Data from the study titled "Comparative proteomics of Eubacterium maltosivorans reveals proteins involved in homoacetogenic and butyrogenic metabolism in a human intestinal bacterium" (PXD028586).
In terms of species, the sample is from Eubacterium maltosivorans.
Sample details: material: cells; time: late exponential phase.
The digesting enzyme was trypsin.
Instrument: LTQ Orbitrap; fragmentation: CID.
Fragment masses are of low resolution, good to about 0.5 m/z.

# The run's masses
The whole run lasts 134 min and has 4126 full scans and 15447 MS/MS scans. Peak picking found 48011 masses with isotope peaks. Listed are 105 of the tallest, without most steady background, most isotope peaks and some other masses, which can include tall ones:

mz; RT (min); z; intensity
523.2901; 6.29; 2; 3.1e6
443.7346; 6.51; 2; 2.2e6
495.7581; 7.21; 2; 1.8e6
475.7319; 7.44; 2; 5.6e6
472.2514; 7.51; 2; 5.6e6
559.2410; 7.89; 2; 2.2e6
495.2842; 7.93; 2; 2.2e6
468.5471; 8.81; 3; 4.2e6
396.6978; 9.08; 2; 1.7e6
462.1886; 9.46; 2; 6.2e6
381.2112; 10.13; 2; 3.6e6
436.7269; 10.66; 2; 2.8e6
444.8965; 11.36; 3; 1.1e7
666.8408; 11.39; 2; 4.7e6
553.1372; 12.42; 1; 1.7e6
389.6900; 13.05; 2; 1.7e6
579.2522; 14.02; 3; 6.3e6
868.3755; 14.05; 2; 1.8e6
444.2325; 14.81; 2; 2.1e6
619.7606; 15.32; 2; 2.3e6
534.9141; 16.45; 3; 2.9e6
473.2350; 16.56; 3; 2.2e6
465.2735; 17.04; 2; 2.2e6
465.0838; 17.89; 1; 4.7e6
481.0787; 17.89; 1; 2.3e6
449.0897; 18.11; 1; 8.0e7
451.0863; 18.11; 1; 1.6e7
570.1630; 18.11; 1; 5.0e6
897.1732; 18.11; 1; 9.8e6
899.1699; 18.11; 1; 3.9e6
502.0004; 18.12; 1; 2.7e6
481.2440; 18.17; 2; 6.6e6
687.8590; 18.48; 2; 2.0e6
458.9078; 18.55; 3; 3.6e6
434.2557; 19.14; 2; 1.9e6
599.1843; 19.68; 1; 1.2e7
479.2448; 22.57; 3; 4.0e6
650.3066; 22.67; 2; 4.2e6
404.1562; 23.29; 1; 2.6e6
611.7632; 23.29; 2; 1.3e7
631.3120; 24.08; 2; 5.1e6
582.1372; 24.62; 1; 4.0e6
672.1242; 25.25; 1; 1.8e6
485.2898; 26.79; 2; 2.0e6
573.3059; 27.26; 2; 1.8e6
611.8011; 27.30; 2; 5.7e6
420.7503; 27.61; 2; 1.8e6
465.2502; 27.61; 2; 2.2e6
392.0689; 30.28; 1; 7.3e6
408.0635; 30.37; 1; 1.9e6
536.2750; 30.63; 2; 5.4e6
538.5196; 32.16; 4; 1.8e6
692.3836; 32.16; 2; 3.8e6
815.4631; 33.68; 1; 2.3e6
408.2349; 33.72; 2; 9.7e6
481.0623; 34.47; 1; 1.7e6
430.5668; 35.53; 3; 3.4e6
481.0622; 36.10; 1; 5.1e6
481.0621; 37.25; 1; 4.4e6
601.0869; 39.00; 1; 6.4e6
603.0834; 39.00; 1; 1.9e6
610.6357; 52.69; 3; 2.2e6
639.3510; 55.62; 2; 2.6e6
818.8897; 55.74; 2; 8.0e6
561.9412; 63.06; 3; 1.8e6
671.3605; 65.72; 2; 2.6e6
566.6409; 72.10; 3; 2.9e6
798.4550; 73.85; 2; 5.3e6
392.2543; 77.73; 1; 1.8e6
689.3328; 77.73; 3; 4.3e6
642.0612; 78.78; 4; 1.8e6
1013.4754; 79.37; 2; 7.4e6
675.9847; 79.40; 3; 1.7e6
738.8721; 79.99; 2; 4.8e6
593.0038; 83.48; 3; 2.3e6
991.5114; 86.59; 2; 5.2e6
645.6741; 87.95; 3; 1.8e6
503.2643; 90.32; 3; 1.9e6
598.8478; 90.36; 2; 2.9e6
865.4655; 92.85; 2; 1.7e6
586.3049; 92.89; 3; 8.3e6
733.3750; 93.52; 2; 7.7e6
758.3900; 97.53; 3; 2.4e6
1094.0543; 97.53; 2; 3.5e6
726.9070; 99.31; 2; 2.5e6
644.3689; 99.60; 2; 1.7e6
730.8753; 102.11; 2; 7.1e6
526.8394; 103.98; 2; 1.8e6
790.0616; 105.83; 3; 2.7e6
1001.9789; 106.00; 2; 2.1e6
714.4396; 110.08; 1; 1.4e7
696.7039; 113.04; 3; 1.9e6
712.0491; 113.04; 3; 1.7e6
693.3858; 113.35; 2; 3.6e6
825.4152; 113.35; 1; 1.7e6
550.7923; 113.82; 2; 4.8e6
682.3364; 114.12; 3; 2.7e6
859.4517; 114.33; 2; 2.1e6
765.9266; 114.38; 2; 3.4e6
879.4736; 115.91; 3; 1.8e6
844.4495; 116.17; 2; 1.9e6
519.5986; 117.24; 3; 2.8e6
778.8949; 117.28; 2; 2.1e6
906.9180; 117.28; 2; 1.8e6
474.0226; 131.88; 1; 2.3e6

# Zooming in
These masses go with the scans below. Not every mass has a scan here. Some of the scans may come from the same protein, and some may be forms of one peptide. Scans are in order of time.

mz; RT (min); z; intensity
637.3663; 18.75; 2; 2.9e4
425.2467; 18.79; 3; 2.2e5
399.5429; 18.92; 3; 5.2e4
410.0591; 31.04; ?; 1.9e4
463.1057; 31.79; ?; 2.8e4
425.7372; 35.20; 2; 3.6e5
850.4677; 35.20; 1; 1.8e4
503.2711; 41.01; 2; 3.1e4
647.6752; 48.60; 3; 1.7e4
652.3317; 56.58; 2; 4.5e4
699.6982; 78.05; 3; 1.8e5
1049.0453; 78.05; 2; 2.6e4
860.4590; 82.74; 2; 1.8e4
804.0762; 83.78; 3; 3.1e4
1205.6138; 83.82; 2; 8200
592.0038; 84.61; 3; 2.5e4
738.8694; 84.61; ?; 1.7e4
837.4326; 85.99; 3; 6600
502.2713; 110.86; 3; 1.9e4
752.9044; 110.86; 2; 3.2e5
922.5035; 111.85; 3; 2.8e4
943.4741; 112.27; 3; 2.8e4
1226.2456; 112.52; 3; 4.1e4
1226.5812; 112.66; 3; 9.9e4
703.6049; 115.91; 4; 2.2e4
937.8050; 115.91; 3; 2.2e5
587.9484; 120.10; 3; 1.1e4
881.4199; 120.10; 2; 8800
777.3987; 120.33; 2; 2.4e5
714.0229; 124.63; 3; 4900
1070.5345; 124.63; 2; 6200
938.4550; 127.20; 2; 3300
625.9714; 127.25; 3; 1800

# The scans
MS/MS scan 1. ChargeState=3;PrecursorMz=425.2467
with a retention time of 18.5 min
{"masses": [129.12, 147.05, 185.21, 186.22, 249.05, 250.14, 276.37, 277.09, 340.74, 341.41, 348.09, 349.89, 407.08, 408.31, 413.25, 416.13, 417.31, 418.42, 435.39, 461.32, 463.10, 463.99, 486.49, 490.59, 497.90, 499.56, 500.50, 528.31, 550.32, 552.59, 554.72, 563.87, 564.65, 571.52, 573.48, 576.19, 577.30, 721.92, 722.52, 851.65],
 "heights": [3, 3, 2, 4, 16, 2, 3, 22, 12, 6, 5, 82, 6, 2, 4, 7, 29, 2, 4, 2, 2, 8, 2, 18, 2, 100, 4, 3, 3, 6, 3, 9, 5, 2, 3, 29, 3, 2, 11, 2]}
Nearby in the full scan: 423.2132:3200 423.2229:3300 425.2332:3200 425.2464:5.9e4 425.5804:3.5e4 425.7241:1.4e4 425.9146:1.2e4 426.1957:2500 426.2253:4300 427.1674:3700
Marked peaks:
y(1)+	147.05
a(2)+	249.05
b(2)+	277.09
y(6)-H2O++	340.74
b(3)+	348.09
y(6)++	349.89
b(4)+	461.32
y(8)++	463.99
y(9)-H2O++ or y(9)-NH3++	490.59
y(9)++	499.56
y(10)++	563.87
b(5)+	576.19
b(5)+ isotope	577.30
Peptide candidates:
#1 FEALDARPVKK, firm
From: Propanediol dehydratase large subunit PduC (pduC, A0A4P9C890)

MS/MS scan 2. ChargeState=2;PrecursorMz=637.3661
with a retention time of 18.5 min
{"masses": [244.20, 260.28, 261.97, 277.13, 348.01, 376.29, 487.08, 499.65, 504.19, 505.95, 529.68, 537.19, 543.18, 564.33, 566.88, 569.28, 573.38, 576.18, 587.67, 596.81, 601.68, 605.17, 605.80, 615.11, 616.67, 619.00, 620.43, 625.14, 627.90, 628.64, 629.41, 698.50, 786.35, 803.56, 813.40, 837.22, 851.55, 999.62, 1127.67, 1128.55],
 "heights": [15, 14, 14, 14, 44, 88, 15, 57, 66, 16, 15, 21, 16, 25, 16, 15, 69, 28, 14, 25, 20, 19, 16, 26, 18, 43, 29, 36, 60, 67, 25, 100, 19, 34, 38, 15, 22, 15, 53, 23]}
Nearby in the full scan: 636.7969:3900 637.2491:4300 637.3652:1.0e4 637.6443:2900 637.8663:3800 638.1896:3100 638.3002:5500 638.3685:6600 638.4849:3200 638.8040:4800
The same neutral mass as scan 1, in a different charge state and at about the same time. The peaks in common include that scan's b(2)+, b(3)+, b(5)+ and y(9)++.
Marked peaks:
b(2)+	277.13
b(3)+	348.01
y(9)++	499.65
b(10)++ or y(10)++	564.33
b(5)+	576.18
prec-H2O++	628.64
y(6)+	698.50
b(7)-NH3+	786.35
b(7)+	803.56
y(7)+	813.40
b(9)+	999.62
b(10)+	1127.67
b(10)+ isotope	1128.55
Peptide candidates:
#1 FEALDARPVKK, firm
From: Propanediol dehydratase large subunit PduC (pduC, A0A4P9C890)

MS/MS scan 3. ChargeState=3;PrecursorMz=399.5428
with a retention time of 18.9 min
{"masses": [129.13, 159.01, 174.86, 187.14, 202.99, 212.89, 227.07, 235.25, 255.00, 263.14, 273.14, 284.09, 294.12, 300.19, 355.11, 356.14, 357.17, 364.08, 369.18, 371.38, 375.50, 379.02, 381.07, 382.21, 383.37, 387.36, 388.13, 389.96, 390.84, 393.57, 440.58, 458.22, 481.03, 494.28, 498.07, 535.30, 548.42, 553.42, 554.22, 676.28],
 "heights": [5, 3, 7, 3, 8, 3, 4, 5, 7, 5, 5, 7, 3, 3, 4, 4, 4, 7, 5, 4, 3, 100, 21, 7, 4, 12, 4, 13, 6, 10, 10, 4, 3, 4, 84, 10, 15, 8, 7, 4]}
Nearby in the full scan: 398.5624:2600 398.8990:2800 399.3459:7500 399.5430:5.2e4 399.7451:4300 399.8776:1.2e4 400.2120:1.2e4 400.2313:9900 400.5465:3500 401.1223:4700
Marked peaks:
y(1)-H2O+	129.13
b(2)+	202.99
b(3)-H2O+	300.19
b(4)-H2O+	357.17
prec-H2O+++	393.57
y(8)++	440.58
y(9)++	498.07
y(10)++	548.42
Peptide candidates:
#1 TTDGKFLDTAK, fair
From: Isocitrate/isopropylmalate dehydrogenase family protein (CPZ25_000985, A0A4P9C3U4), if the peptide is right

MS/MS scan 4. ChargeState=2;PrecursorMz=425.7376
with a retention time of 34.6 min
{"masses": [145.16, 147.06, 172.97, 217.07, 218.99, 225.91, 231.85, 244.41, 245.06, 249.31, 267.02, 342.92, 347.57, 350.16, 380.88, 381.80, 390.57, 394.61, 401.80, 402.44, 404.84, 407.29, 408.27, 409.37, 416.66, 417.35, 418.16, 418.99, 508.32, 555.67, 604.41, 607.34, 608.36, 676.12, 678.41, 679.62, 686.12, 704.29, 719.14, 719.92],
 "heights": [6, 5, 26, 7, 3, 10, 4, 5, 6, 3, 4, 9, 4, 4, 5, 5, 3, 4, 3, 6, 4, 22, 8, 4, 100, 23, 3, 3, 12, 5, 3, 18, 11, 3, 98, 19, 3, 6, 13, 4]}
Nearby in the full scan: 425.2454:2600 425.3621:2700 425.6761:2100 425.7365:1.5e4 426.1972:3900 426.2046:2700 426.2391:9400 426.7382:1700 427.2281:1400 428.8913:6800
Marked peaks:
a(2)+	145.16
y(1)+	147.06
b(2)+	172.97
b(3)-H2O+	225.91
prec-H2O++	416.66
y(4)+	508.32
y(5)+	607.34
y(6)+	678.41
b(7)+	704.29
Peptide candidates:
#1 ATAVDFVK, firm
From: Propanediol dehydratase large subunit PduC (pduC, A0A4P9C890)

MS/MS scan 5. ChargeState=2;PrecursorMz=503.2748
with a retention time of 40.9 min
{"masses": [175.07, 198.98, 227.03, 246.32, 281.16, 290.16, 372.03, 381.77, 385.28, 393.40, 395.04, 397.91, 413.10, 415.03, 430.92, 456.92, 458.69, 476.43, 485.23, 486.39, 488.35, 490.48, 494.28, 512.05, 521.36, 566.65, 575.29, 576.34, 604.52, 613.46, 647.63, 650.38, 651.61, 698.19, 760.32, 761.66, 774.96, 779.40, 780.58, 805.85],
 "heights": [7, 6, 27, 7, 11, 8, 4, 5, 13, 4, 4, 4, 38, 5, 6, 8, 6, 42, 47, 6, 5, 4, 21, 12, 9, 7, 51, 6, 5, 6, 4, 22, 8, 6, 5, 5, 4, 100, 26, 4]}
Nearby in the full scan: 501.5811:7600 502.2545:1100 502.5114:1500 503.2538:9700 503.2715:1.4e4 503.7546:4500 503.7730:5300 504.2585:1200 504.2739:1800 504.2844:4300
Marked peaks:
y(1)+	175.07
b(2)+	227.03
y(2)+	246.32
y(3)+	393.40
b(4)+	485.23
b(4)+ isotope	486.39
prec-H2O++	494.28
y(4)+	521.36
b(5)+	613.46
y(5)+	650.38
b(6)+	760.32
y(6)+	779.40
y(6)+ isotope	780.58
Peptide candidates:
#1 ILEEQFAR, firm
From: Isocitrate/isopropylmalate dehydrogenase family protein (CPZ25_000985, A0A4P9C3U4)

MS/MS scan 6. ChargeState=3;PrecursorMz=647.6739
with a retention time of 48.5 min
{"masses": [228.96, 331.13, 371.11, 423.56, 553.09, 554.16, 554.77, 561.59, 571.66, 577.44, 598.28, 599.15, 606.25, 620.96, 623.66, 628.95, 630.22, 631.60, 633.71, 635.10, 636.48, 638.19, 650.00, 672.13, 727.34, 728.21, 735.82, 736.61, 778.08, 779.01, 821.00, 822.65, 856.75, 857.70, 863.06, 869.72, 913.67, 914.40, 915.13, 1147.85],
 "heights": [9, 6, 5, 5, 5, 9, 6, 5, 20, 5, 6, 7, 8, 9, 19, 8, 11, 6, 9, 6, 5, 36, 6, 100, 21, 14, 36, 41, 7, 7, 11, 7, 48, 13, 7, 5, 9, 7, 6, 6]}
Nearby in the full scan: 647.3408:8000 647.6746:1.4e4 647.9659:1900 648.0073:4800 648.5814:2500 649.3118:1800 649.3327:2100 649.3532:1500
Marked peaks:
b(2)+	228.96
b(11)-H2O++	554.16
y(17)+++	571.66
b(6)+	598.28
y(12)++	623.66
y(13)++	672.13
y(14)-NH3++ or y(14)-H2O++	727.34
y(14)++	735.82
y(16)++	821.00
y(17)++	856.75
y(18)++ or y(9)-NH3+	913.67
Peptide candidates:
#1 IDAGLQPADEDTVVAARAK isolated at M+1, good
From: Propanediol dehydratase large subunit PduC (pduC, A0A4P9C890)

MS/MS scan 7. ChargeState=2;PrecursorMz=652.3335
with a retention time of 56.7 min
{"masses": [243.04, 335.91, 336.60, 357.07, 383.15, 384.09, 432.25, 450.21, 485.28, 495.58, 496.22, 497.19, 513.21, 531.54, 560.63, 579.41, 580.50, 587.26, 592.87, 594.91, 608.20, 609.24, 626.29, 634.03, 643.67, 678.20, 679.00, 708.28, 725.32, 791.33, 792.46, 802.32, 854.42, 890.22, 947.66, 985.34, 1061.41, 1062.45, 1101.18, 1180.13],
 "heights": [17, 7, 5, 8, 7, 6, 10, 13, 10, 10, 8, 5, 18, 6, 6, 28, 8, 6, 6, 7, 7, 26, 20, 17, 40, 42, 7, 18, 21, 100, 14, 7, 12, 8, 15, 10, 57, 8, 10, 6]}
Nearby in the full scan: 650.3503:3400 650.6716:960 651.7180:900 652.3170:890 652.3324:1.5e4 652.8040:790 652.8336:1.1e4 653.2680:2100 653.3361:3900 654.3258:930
Marked peaks:
b(2)+	243.04
b(3)+	357.07
y(4)-H2O+	432.25
y(4)+	450.21
a(5)+	485.28
b(5)-NH3+	496.22
b(5)+	513.21
y(10)++	531.54
y(5)+	579.41
y(5)+ isotope	580.50
b(6)-H2O+	608.20
b(6)-NH3+	609.24
b(6)+	626.29
prec-H2O++	643.67
y(6)+	678.20
y(6)+ isotope	679.00
b(7)-NH3+	708.28
b(7)+	725.32
y(7)+	791.33
y(7)+ isotope	792.46
b(8)+	854.42
y(8)+	890.22
y(9)+	947.66
b(9)+	985.34
y(10)+	1061.41
y(10)+ isotope	1062.45
Peptide candidates:
#1 IENGVIVEMDGK, firm
From: Propanediol dehydratase large subunit PduC (pduC, A0A4P9C890)

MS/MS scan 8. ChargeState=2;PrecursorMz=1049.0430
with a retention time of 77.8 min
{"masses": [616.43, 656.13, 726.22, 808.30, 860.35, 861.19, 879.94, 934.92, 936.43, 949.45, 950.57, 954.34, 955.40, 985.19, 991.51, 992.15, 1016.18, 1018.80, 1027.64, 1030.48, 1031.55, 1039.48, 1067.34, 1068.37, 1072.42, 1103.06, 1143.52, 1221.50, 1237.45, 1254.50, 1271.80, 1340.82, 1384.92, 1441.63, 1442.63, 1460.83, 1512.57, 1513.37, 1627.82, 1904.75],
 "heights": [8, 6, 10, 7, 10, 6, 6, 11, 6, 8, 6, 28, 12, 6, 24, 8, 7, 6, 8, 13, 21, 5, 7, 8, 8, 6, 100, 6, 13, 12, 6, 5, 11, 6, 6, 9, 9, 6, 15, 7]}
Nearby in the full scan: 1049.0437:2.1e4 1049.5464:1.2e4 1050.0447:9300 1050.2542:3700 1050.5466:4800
Marked peaks:
y(6)+	616.43
b(6)+	656.13
b(8)-H2O+	808.30
y(8)+	860.35
y(8)+ isotope	861.19
y(18)++	934.92
b(9)-H2O+	936.43
b(9)+	954.34
b(9)+ isotope	955.40
y(19)++	991.51
y(11)+	1143.52
b(12)+	1237.45
y(12)-NH3+	1254.50
y(12)+	1271.80
y(13)+	1384.92
y(14)+	1441.63
y(14)+ isotope	1442.63
y(15)+	1512.57
y(15)+ isotope	1513.37
y(16)+	1627.82
b(19)-H2O+	1904.75
Peptide candidates:
#1 DLKIDAGLQPADEDTVVAAR, firm
From: Propanediol dehydratase large subunit PduC (pduC, A0A4P9C890)

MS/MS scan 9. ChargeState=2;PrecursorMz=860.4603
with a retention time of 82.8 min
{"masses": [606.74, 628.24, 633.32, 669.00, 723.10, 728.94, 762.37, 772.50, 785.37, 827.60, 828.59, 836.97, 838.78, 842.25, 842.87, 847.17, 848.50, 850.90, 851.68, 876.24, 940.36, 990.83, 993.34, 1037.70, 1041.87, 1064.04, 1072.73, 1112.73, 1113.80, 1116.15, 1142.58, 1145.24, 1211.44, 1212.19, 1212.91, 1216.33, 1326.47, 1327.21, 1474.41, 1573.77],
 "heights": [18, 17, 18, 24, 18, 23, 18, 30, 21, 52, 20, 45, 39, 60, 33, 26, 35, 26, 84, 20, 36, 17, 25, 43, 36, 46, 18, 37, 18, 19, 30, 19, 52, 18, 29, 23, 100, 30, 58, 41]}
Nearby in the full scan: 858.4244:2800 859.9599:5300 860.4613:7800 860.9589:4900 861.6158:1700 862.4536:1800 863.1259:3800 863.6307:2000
Marked peaks:
y(7)-NH3+	762.37
prec-H2O++	850.90
b(9)+	940.36
b(11)+	1112.73
b(11)+ isotope	1113.80
b(12)+	1211.44
b(13)+	1326.47
Peptide candidates:
#1 AAEDLVNRATAVDFVK isolated at M+1, speculative
From: Propanediol dehydratase large subunit PduC (pduC, A0A4P9C890), if the peptide is right

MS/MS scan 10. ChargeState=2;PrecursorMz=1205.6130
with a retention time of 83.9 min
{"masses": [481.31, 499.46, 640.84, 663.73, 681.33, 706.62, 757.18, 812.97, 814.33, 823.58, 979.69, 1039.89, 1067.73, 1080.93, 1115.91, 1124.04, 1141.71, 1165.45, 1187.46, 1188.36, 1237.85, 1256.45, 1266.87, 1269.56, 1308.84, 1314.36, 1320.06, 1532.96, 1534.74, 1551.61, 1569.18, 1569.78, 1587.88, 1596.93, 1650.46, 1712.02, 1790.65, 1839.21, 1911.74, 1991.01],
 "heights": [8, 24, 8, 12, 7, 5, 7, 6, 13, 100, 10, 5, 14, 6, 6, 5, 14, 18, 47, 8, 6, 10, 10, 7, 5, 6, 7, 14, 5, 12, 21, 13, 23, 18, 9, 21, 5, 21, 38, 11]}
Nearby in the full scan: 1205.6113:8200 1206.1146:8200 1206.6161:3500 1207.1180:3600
Marked peaks:
y(5)-H2O+	481.31
y(5)+	499.46
b(8)-H2O+	681.33
b(9)+	814.33
y(9)+	823.58
y(11)+	979.69
y(24)++	1141.71
y(13)+	1266.87
b(17)-H2O+	1569.78
b(17)+	1587.88
y(17)+	1596.93
y(18)+	1712.02
b(22)-H2O+	1991.01
Peptide candidates:
#1 GAGVQGTQN(+0.98)GSVSC(+71.04)IGVPAGVPGGIR, good
From: Propanediol dehydratase large subunit PduC (pduC, A0A4P9C890)

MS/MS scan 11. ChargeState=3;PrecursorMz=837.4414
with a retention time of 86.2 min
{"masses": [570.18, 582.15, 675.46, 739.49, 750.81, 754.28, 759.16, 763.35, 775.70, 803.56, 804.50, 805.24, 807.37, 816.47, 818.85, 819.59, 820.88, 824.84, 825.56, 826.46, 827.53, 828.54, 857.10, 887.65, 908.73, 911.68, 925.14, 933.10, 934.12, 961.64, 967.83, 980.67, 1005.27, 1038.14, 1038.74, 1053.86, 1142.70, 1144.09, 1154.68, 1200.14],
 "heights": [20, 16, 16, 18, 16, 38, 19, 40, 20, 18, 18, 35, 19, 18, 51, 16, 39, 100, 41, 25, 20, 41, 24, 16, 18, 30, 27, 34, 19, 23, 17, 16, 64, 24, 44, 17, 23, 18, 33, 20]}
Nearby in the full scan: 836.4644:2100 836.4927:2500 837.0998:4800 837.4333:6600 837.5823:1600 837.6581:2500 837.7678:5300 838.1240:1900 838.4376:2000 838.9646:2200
Marked peaks: no assignments
Peptide candidates: unidentified

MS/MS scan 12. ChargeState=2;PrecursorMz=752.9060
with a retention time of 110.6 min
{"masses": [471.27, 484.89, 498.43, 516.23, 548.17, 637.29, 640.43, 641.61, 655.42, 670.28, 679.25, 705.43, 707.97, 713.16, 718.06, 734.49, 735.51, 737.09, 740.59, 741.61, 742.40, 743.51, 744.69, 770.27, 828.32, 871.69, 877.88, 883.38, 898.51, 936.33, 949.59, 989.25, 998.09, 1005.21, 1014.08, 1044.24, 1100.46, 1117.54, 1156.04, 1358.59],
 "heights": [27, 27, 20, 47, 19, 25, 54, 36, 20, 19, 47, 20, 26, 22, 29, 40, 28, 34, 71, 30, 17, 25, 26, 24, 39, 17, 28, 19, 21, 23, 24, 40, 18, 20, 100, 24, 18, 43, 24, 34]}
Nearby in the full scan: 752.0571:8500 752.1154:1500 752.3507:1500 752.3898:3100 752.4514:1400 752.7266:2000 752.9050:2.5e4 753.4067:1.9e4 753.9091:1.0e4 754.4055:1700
Marked peaks:
y(4)+	516.23
y(6)+	743.51
b(9)+	989.25
b(10)-NH3+	1100.46
b(10)+	1117.54
b(12)+	1358.59
Peptide candidates:
#1 DVAESIFNIQLQK, good
From: Propanediol dehydratase large subunit PduC (pduC, A0A4P9C890)

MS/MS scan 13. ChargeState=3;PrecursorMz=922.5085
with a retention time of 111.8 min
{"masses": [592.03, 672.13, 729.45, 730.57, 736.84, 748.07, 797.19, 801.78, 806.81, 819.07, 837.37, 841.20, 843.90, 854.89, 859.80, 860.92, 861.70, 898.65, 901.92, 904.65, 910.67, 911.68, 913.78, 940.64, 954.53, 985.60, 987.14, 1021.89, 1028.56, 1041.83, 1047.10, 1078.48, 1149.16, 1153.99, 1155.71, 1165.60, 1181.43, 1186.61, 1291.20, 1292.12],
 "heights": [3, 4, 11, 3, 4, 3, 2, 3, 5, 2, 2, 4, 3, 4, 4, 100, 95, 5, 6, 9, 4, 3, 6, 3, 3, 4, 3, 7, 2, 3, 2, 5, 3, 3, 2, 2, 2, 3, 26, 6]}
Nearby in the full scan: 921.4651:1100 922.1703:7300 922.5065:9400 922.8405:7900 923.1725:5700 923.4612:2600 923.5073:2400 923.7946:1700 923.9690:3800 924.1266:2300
Marked peaks:
y(7)+	729.45
y(7)+ isotope	730.57
y(23)+++	860.92
b(17)++	954.53
b(19)++	1047.10
Peptide candidates:
#1 AIPNDVLAELKEC(+71.04)DVILKGPTTTPR isolated at M+1, tentative
#2 AIPN(+0.98)DVLAELKEC(+71.04)DVILKGPTTTPR, speculative
From: Isocitrate/isopropylmalate dehydrogenase family protein (CPZ25_000985, A0A4P9C3U4), if the peptide is right

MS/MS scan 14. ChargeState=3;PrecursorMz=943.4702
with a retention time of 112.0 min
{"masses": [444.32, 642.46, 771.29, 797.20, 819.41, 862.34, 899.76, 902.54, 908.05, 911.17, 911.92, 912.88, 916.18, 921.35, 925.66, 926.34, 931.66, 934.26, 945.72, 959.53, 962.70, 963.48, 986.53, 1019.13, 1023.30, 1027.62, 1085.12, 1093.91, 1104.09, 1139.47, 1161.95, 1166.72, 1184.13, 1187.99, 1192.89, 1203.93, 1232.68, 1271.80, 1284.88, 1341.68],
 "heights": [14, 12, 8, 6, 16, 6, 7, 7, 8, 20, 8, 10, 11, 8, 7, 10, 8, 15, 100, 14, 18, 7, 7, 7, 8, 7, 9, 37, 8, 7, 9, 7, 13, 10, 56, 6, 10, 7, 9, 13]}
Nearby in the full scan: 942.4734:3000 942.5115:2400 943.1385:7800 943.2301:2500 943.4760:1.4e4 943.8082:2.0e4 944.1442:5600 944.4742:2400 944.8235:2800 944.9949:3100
Marked peaks:
y(4)+	444.32
y(6)+	642.46
b(14)++	771.29
b(16)++	902.54
b(8)+ or b(17)++	959.53
b(19)-H2O++	1027.62
b(20)-H2O++	1085.12
b(20)++	1093.91
b(22)-H2O++	1184.13
b(22)++	1192.89
b(23)-H2O++	1232.68
b(25)++ or y(13)-NH3+	1341.68
Peptide candidates:
#1 DGFVKEWPEVGLIAM(+15.99)N(+0.98)NPGDPTPSLK, speculative
#2 DGFVKEWPEVGLIAM(+15.99)NNPGDPTPSLK isolated at M+1, speculative
#3 DGFVKEWPEVGLIAM(+15.99)NN(+0.98)PGDPTPSLK, speculative
From: Propanediol dehydratase large subunit PduC (pduC, A0A4P9C890), if the peptide is right

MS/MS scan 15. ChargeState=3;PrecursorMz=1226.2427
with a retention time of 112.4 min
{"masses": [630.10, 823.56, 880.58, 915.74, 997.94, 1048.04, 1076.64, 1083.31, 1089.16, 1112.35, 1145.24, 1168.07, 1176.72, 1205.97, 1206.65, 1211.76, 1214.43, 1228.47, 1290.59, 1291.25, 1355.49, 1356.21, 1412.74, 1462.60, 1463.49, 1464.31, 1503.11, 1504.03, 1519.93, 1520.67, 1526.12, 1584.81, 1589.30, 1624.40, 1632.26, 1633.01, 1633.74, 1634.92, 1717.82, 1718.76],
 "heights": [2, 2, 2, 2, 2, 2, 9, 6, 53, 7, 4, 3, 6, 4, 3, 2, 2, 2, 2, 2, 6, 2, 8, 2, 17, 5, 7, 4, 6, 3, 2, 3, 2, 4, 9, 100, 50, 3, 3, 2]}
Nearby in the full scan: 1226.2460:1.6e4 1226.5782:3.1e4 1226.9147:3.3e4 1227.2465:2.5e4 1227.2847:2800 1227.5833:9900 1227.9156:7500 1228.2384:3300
Marked peaks:
y(11)++	630.10
y(16)++	880.58
y(20)++	1076.64
y(21)++	1112.35
y(22)++	1176.72
y(24)++	1290.59
y(26)++	1412.74
y(27)++	1463.49
y(28)++	1519.93
y(30)++	1633.01
y(32)++	1717.82
Peptide candidates:
#1 ELGLPEITDEEVEAGTYANGSQDMPDRDVVADLK, good
From: Propanediol dehydratase large subunit PduC (pduC, A0A4P9C890)

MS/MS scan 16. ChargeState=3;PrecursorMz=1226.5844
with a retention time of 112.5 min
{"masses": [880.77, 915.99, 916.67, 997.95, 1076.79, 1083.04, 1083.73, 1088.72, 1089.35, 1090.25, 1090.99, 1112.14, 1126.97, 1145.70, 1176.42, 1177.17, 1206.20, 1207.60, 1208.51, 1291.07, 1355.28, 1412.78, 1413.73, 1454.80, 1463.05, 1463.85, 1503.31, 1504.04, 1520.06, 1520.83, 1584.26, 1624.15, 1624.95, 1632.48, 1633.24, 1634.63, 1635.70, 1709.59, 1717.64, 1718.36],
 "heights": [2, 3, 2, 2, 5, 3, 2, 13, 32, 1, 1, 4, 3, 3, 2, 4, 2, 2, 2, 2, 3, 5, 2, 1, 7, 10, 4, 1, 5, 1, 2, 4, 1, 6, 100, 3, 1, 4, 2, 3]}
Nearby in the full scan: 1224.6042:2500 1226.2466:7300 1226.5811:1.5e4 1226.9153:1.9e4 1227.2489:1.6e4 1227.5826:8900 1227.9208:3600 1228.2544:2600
Compared with scan 15, this peptide measures about 1.03 Da heavier. Shared peaks include scan 15's y(22)++, y(27)++, y(28)++ and y(30)++.
Marked peaks:
y(18)++	997.95
b(21)++	1088.72
y(31)+++	1126.97
y(22)++	1177.17
y(27)++	1463.85
y(28)++	1520.06
y(30)++	1633.24
y(32)++	1718.36
Peptide candidates:
#1 ELGLPEITDEEVEAGTYAN(+0.98)GSQDMPDRDVVADLK, fair
#2 ELGLPEITDEEVEAGTYANGSQ(+0.98)DMPDRDVVADLK, speculative
#3 ELGLPEITDEEVEAGTYANGSQDMPDRDVVADLK isolated at M+1, speculative
From: Propanediol dehydratase large subunit PduC (pduC, A0A4P9C890)

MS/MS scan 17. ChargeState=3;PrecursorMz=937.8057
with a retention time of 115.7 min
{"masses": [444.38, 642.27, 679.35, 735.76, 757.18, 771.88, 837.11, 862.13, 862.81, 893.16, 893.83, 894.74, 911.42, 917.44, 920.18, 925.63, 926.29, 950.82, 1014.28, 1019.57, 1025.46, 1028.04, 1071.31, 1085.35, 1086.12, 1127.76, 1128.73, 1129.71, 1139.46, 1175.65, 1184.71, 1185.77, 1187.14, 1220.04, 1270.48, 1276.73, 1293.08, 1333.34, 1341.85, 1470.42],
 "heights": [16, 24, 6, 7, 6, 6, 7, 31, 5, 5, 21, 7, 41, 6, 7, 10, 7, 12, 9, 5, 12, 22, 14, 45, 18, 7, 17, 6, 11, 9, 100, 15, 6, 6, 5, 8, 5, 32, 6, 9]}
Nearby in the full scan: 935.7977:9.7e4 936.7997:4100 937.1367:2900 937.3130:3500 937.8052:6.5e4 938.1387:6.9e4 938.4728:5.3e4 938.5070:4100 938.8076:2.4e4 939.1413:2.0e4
Marked peaks:
y(4)+	444.38
y(6)+	642.27
b(12)++	679.35
b(13)++	735.76
y(7)+	757.18
b(14)++	771.88
b(15)++	837.11
y(17)++ or b(7)+	862.13
b(16)++	893.83
y(9)+	911.42
b(17)++	950.82
y(10)+	1025.46
b(19)++	1028.04
b(9)-NH3+	1071.31
b(20)++	1085.35
y(11)+	1139.46
b(22)-H2O++	1175.65
b(22)++	1184.71
y(12)+	1270.48
b(24)++	1276.73
b(25)++	1333.34
Peptide candidates:
#1 DGFVKEWPEVGLIAMNNPGDPTPSLK, firm
From: Propanediol dehydratase large subunit PduC (pduC, A0A4P9C890)

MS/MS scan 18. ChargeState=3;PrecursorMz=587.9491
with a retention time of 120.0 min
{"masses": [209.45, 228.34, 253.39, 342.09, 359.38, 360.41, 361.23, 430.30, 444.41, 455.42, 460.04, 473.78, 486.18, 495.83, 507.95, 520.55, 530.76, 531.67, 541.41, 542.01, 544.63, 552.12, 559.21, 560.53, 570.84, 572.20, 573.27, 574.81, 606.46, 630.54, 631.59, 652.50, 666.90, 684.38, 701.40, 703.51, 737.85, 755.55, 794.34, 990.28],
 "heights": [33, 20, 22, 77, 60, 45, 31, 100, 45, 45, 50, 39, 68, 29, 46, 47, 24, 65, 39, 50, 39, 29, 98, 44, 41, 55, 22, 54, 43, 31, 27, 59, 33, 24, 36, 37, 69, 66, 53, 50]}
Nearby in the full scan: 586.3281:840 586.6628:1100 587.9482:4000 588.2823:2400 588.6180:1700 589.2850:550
Marked peaks:
y(3)+	359.38
y(4)+	430.30
b(4)+	460.04
b(8)++	473.78
y(9)++	495.83
y(10)++ or b(9)++	531.67
y(5)+	559.21
b(12)++	666.90
y(7)-NH3+ or b(6)-NH3+	684.38
y(7)+ or y(13)++	701.40
b(14)++	737.85
b(15)++	794.34
y(9)+	990.28
Peptide candidates:
#1 DNMVQIAC(+71.04)DAAEAAIR, firm
From: Propanediol dehydratase large subunit PduC (pduC, A0A4P9C890)

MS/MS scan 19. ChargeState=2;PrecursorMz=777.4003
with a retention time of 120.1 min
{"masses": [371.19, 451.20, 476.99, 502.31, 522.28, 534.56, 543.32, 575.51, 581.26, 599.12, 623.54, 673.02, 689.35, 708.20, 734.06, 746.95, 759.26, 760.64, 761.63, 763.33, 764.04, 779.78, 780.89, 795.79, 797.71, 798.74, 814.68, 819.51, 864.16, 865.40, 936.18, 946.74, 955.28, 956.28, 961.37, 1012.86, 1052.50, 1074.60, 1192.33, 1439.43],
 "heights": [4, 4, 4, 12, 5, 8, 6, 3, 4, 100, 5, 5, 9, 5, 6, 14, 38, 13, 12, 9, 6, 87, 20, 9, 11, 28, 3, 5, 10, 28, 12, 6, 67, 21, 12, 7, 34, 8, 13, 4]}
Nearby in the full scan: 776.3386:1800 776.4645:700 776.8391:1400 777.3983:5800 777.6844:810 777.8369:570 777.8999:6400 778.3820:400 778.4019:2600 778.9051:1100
Marked peaks: no assignments
Peptide candidates: unassigned

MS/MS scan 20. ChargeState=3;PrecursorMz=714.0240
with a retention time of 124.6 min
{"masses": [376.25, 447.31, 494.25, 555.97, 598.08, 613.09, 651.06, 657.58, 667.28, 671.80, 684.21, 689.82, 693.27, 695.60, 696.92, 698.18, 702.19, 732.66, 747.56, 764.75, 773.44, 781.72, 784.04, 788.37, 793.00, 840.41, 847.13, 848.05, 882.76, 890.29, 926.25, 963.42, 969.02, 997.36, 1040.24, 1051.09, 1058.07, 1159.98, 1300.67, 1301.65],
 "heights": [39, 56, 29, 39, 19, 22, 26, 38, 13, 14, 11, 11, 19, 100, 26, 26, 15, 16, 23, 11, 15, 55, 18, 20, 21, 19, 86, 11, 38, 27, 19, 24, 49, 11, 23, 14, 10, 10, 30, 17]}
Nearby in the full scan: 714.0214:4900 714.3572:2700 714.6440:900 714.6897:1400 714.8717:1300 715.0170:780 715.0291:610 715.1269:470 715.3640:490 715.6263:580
Marked peaks:
y(3)+	376.25
y(4)+	447.31
b(12)++	651.06
y(13)++	764.75
b(14)++	781.72
y(14)-H2O++	784.04
y(14)++	793.00
y(7)+	840.41
b(15)++	847.13
b(16)++	882.76
y(17)++	963.42
b(18)++	997.36
b(12)+	1300.67
b(12)+ isotope	1301.65
Peptide candidates:
#1 ITEVLGNMTVLEMMMAQTK, good
From: Propanediol dehydratase large subunit PduC (pduC, A0A4P9C890)

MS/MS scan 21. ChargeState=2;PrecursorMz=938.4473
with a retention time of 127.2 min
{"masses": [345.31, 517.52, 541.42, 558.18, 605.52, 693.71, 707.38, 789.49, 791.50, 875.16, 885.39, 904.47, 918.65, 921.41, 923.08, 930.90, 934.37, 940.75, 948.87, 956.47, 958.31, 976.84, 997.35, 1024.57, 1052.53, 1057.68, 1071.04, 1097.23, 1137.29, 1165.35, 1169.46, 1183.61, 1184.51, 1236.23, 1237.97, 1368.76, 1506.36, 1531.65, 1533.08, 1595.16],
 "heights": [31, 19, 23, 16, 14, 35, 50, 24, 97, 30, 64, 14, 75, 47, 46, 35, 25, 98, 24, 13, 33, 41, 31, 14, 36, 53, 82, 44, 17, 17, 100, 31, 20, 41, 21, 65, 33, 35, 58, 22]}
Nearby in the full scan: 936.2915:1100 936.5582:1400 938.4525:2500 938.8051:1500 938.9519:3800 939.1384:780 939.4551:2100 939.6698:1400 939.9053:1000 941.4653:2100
Marked peaks:
y(3)+	345.31
y(5)-NH3+	605.52
y(6)+	693.71
b(6)+	707.38
y(7)-NH3+	789.49
b(9)-H2O+	1052.53
y(10)+	1169.46
b(10)+	1183.61
b(10)+ isotope	1184.51
b(12)+	1368.76
b(13)+	1531.65
Peptide candidates:
#1 AEFDMLDTFIANYGIR, good
From: Propanediol dehydratase large subunit PduC (pduC, A0A4P9C890)

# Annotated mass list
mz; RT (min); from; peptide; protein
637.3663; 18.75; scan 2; FEALDARPVKK; pduC
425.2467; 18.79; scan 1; FEALDARPVKK; pduC
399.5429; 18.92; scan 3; TTDGKFLDTAK (uncertain); Isocitrate/isopropylmalate dehydrogenase family protein (A0A4P9C3U4), if the peptide is right
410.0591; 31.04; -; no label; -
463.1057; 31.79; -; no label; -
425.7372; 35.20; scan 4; ATAVDFVK; pduC
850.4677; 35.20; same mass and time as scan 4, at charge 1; ATAVDFVK; pduC
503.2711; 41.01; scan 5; ILEEQFAR; Isocitrate/isopropylmalate dehydrogenase family protein (A0A4P9C3U4)
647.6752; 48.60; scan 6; IDAGLQPADEDTVVAARAK isolated at M+1; pduC
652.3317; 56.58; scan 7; IENGVIVEMDGK; pduC
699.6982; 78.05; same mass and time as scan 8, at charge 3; DLKIDAGLQPADEDTVVAAR; pduC
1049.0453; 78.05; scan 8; DLKIDAGLQPADEDTVVAAR; pduC
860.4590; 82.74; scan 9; AAEDLVNRATAVDFVK isolated at M+1 (only a guess); pduC, if the peptide is right
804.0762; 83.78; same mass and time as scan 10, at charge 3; GAGVQGTQN(+0.98)GSVSC(+71.04)IGVPAGVPGGIR; pduC
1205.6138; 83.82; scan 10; GAGVQGTQN(+0.98)GSVSC(+71.04)IGVPAGVPGGIR; pduC
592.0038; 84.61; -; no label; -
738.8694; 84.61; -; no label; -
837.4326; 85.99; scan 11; no label; -
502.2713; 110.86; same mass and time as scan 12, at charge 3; DVAESIFNIQLQK; pduC
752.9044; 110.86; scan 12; DVAESIFNIQLQK; pduC
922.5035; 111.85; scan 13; AIPNDVLAELKEC(+71.04)DVILKGPTTTPR isolated at M+1 (only a guess); Isocitrate/isopropylmalate dehydrogenase family protein (A0A4P9C3U4), if the peptide is right
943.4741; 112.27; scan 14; DGFVKEWPEVGLIAM(+15.99)N(+0.98)NPGDPTPSLK (only a guess); pduC, if the peptide is right
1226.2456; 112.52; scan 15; ELGLPEITDEEVEAGTYANGSQDMPDRDVVADLK; pduC
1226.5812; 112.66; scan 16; ELGLPEITDEEVEAGTYAN(+0.98)GSQDMPDRDVVADLK (modification uncertain); pduC
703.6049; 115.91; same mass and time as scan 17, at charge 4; DGFVKEWPEVGLIAMNNPGDPTPSLK; pduC
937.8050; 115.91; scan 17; DGFVKEWPEVGLIAMNNPGDPTPSLK; pduC
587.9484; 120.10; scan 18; DNMVQIAC(+71.04)DAAEAAIR; pduC
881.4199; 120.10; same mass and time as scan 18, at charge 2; DNMVQIAC(+71.04)DAAEAAIR; pduC
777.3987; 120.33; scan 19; no label; -
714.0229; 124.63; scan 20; ITEVLGNMTVLEMMMAQTK; pduC
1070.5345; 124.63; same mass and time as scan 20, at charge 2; ITEVLGNMTVLEMMMAQTK; pduC
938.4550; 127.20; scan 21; AEFDMLDTFIANYGIR; pduC
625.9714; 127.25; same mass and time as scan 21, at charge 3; AEFDMLDTFIANYGIR; pduC

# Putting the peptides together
- Scans 1, 2, 4, 6, 7, 8, 10, 12, 15, 16, 17, 18, 20 and 21: 12 peptides of Propanediol dehydratase large subunit PduC (pduC, A0A4P9C890). These scans cover residues 6-54, 57-72, 113-131, 149-164, 289-314, 393-414, 425-458, 467-474 and 483-495 of its 552 residues. Scans 9 and 14 may belong here too.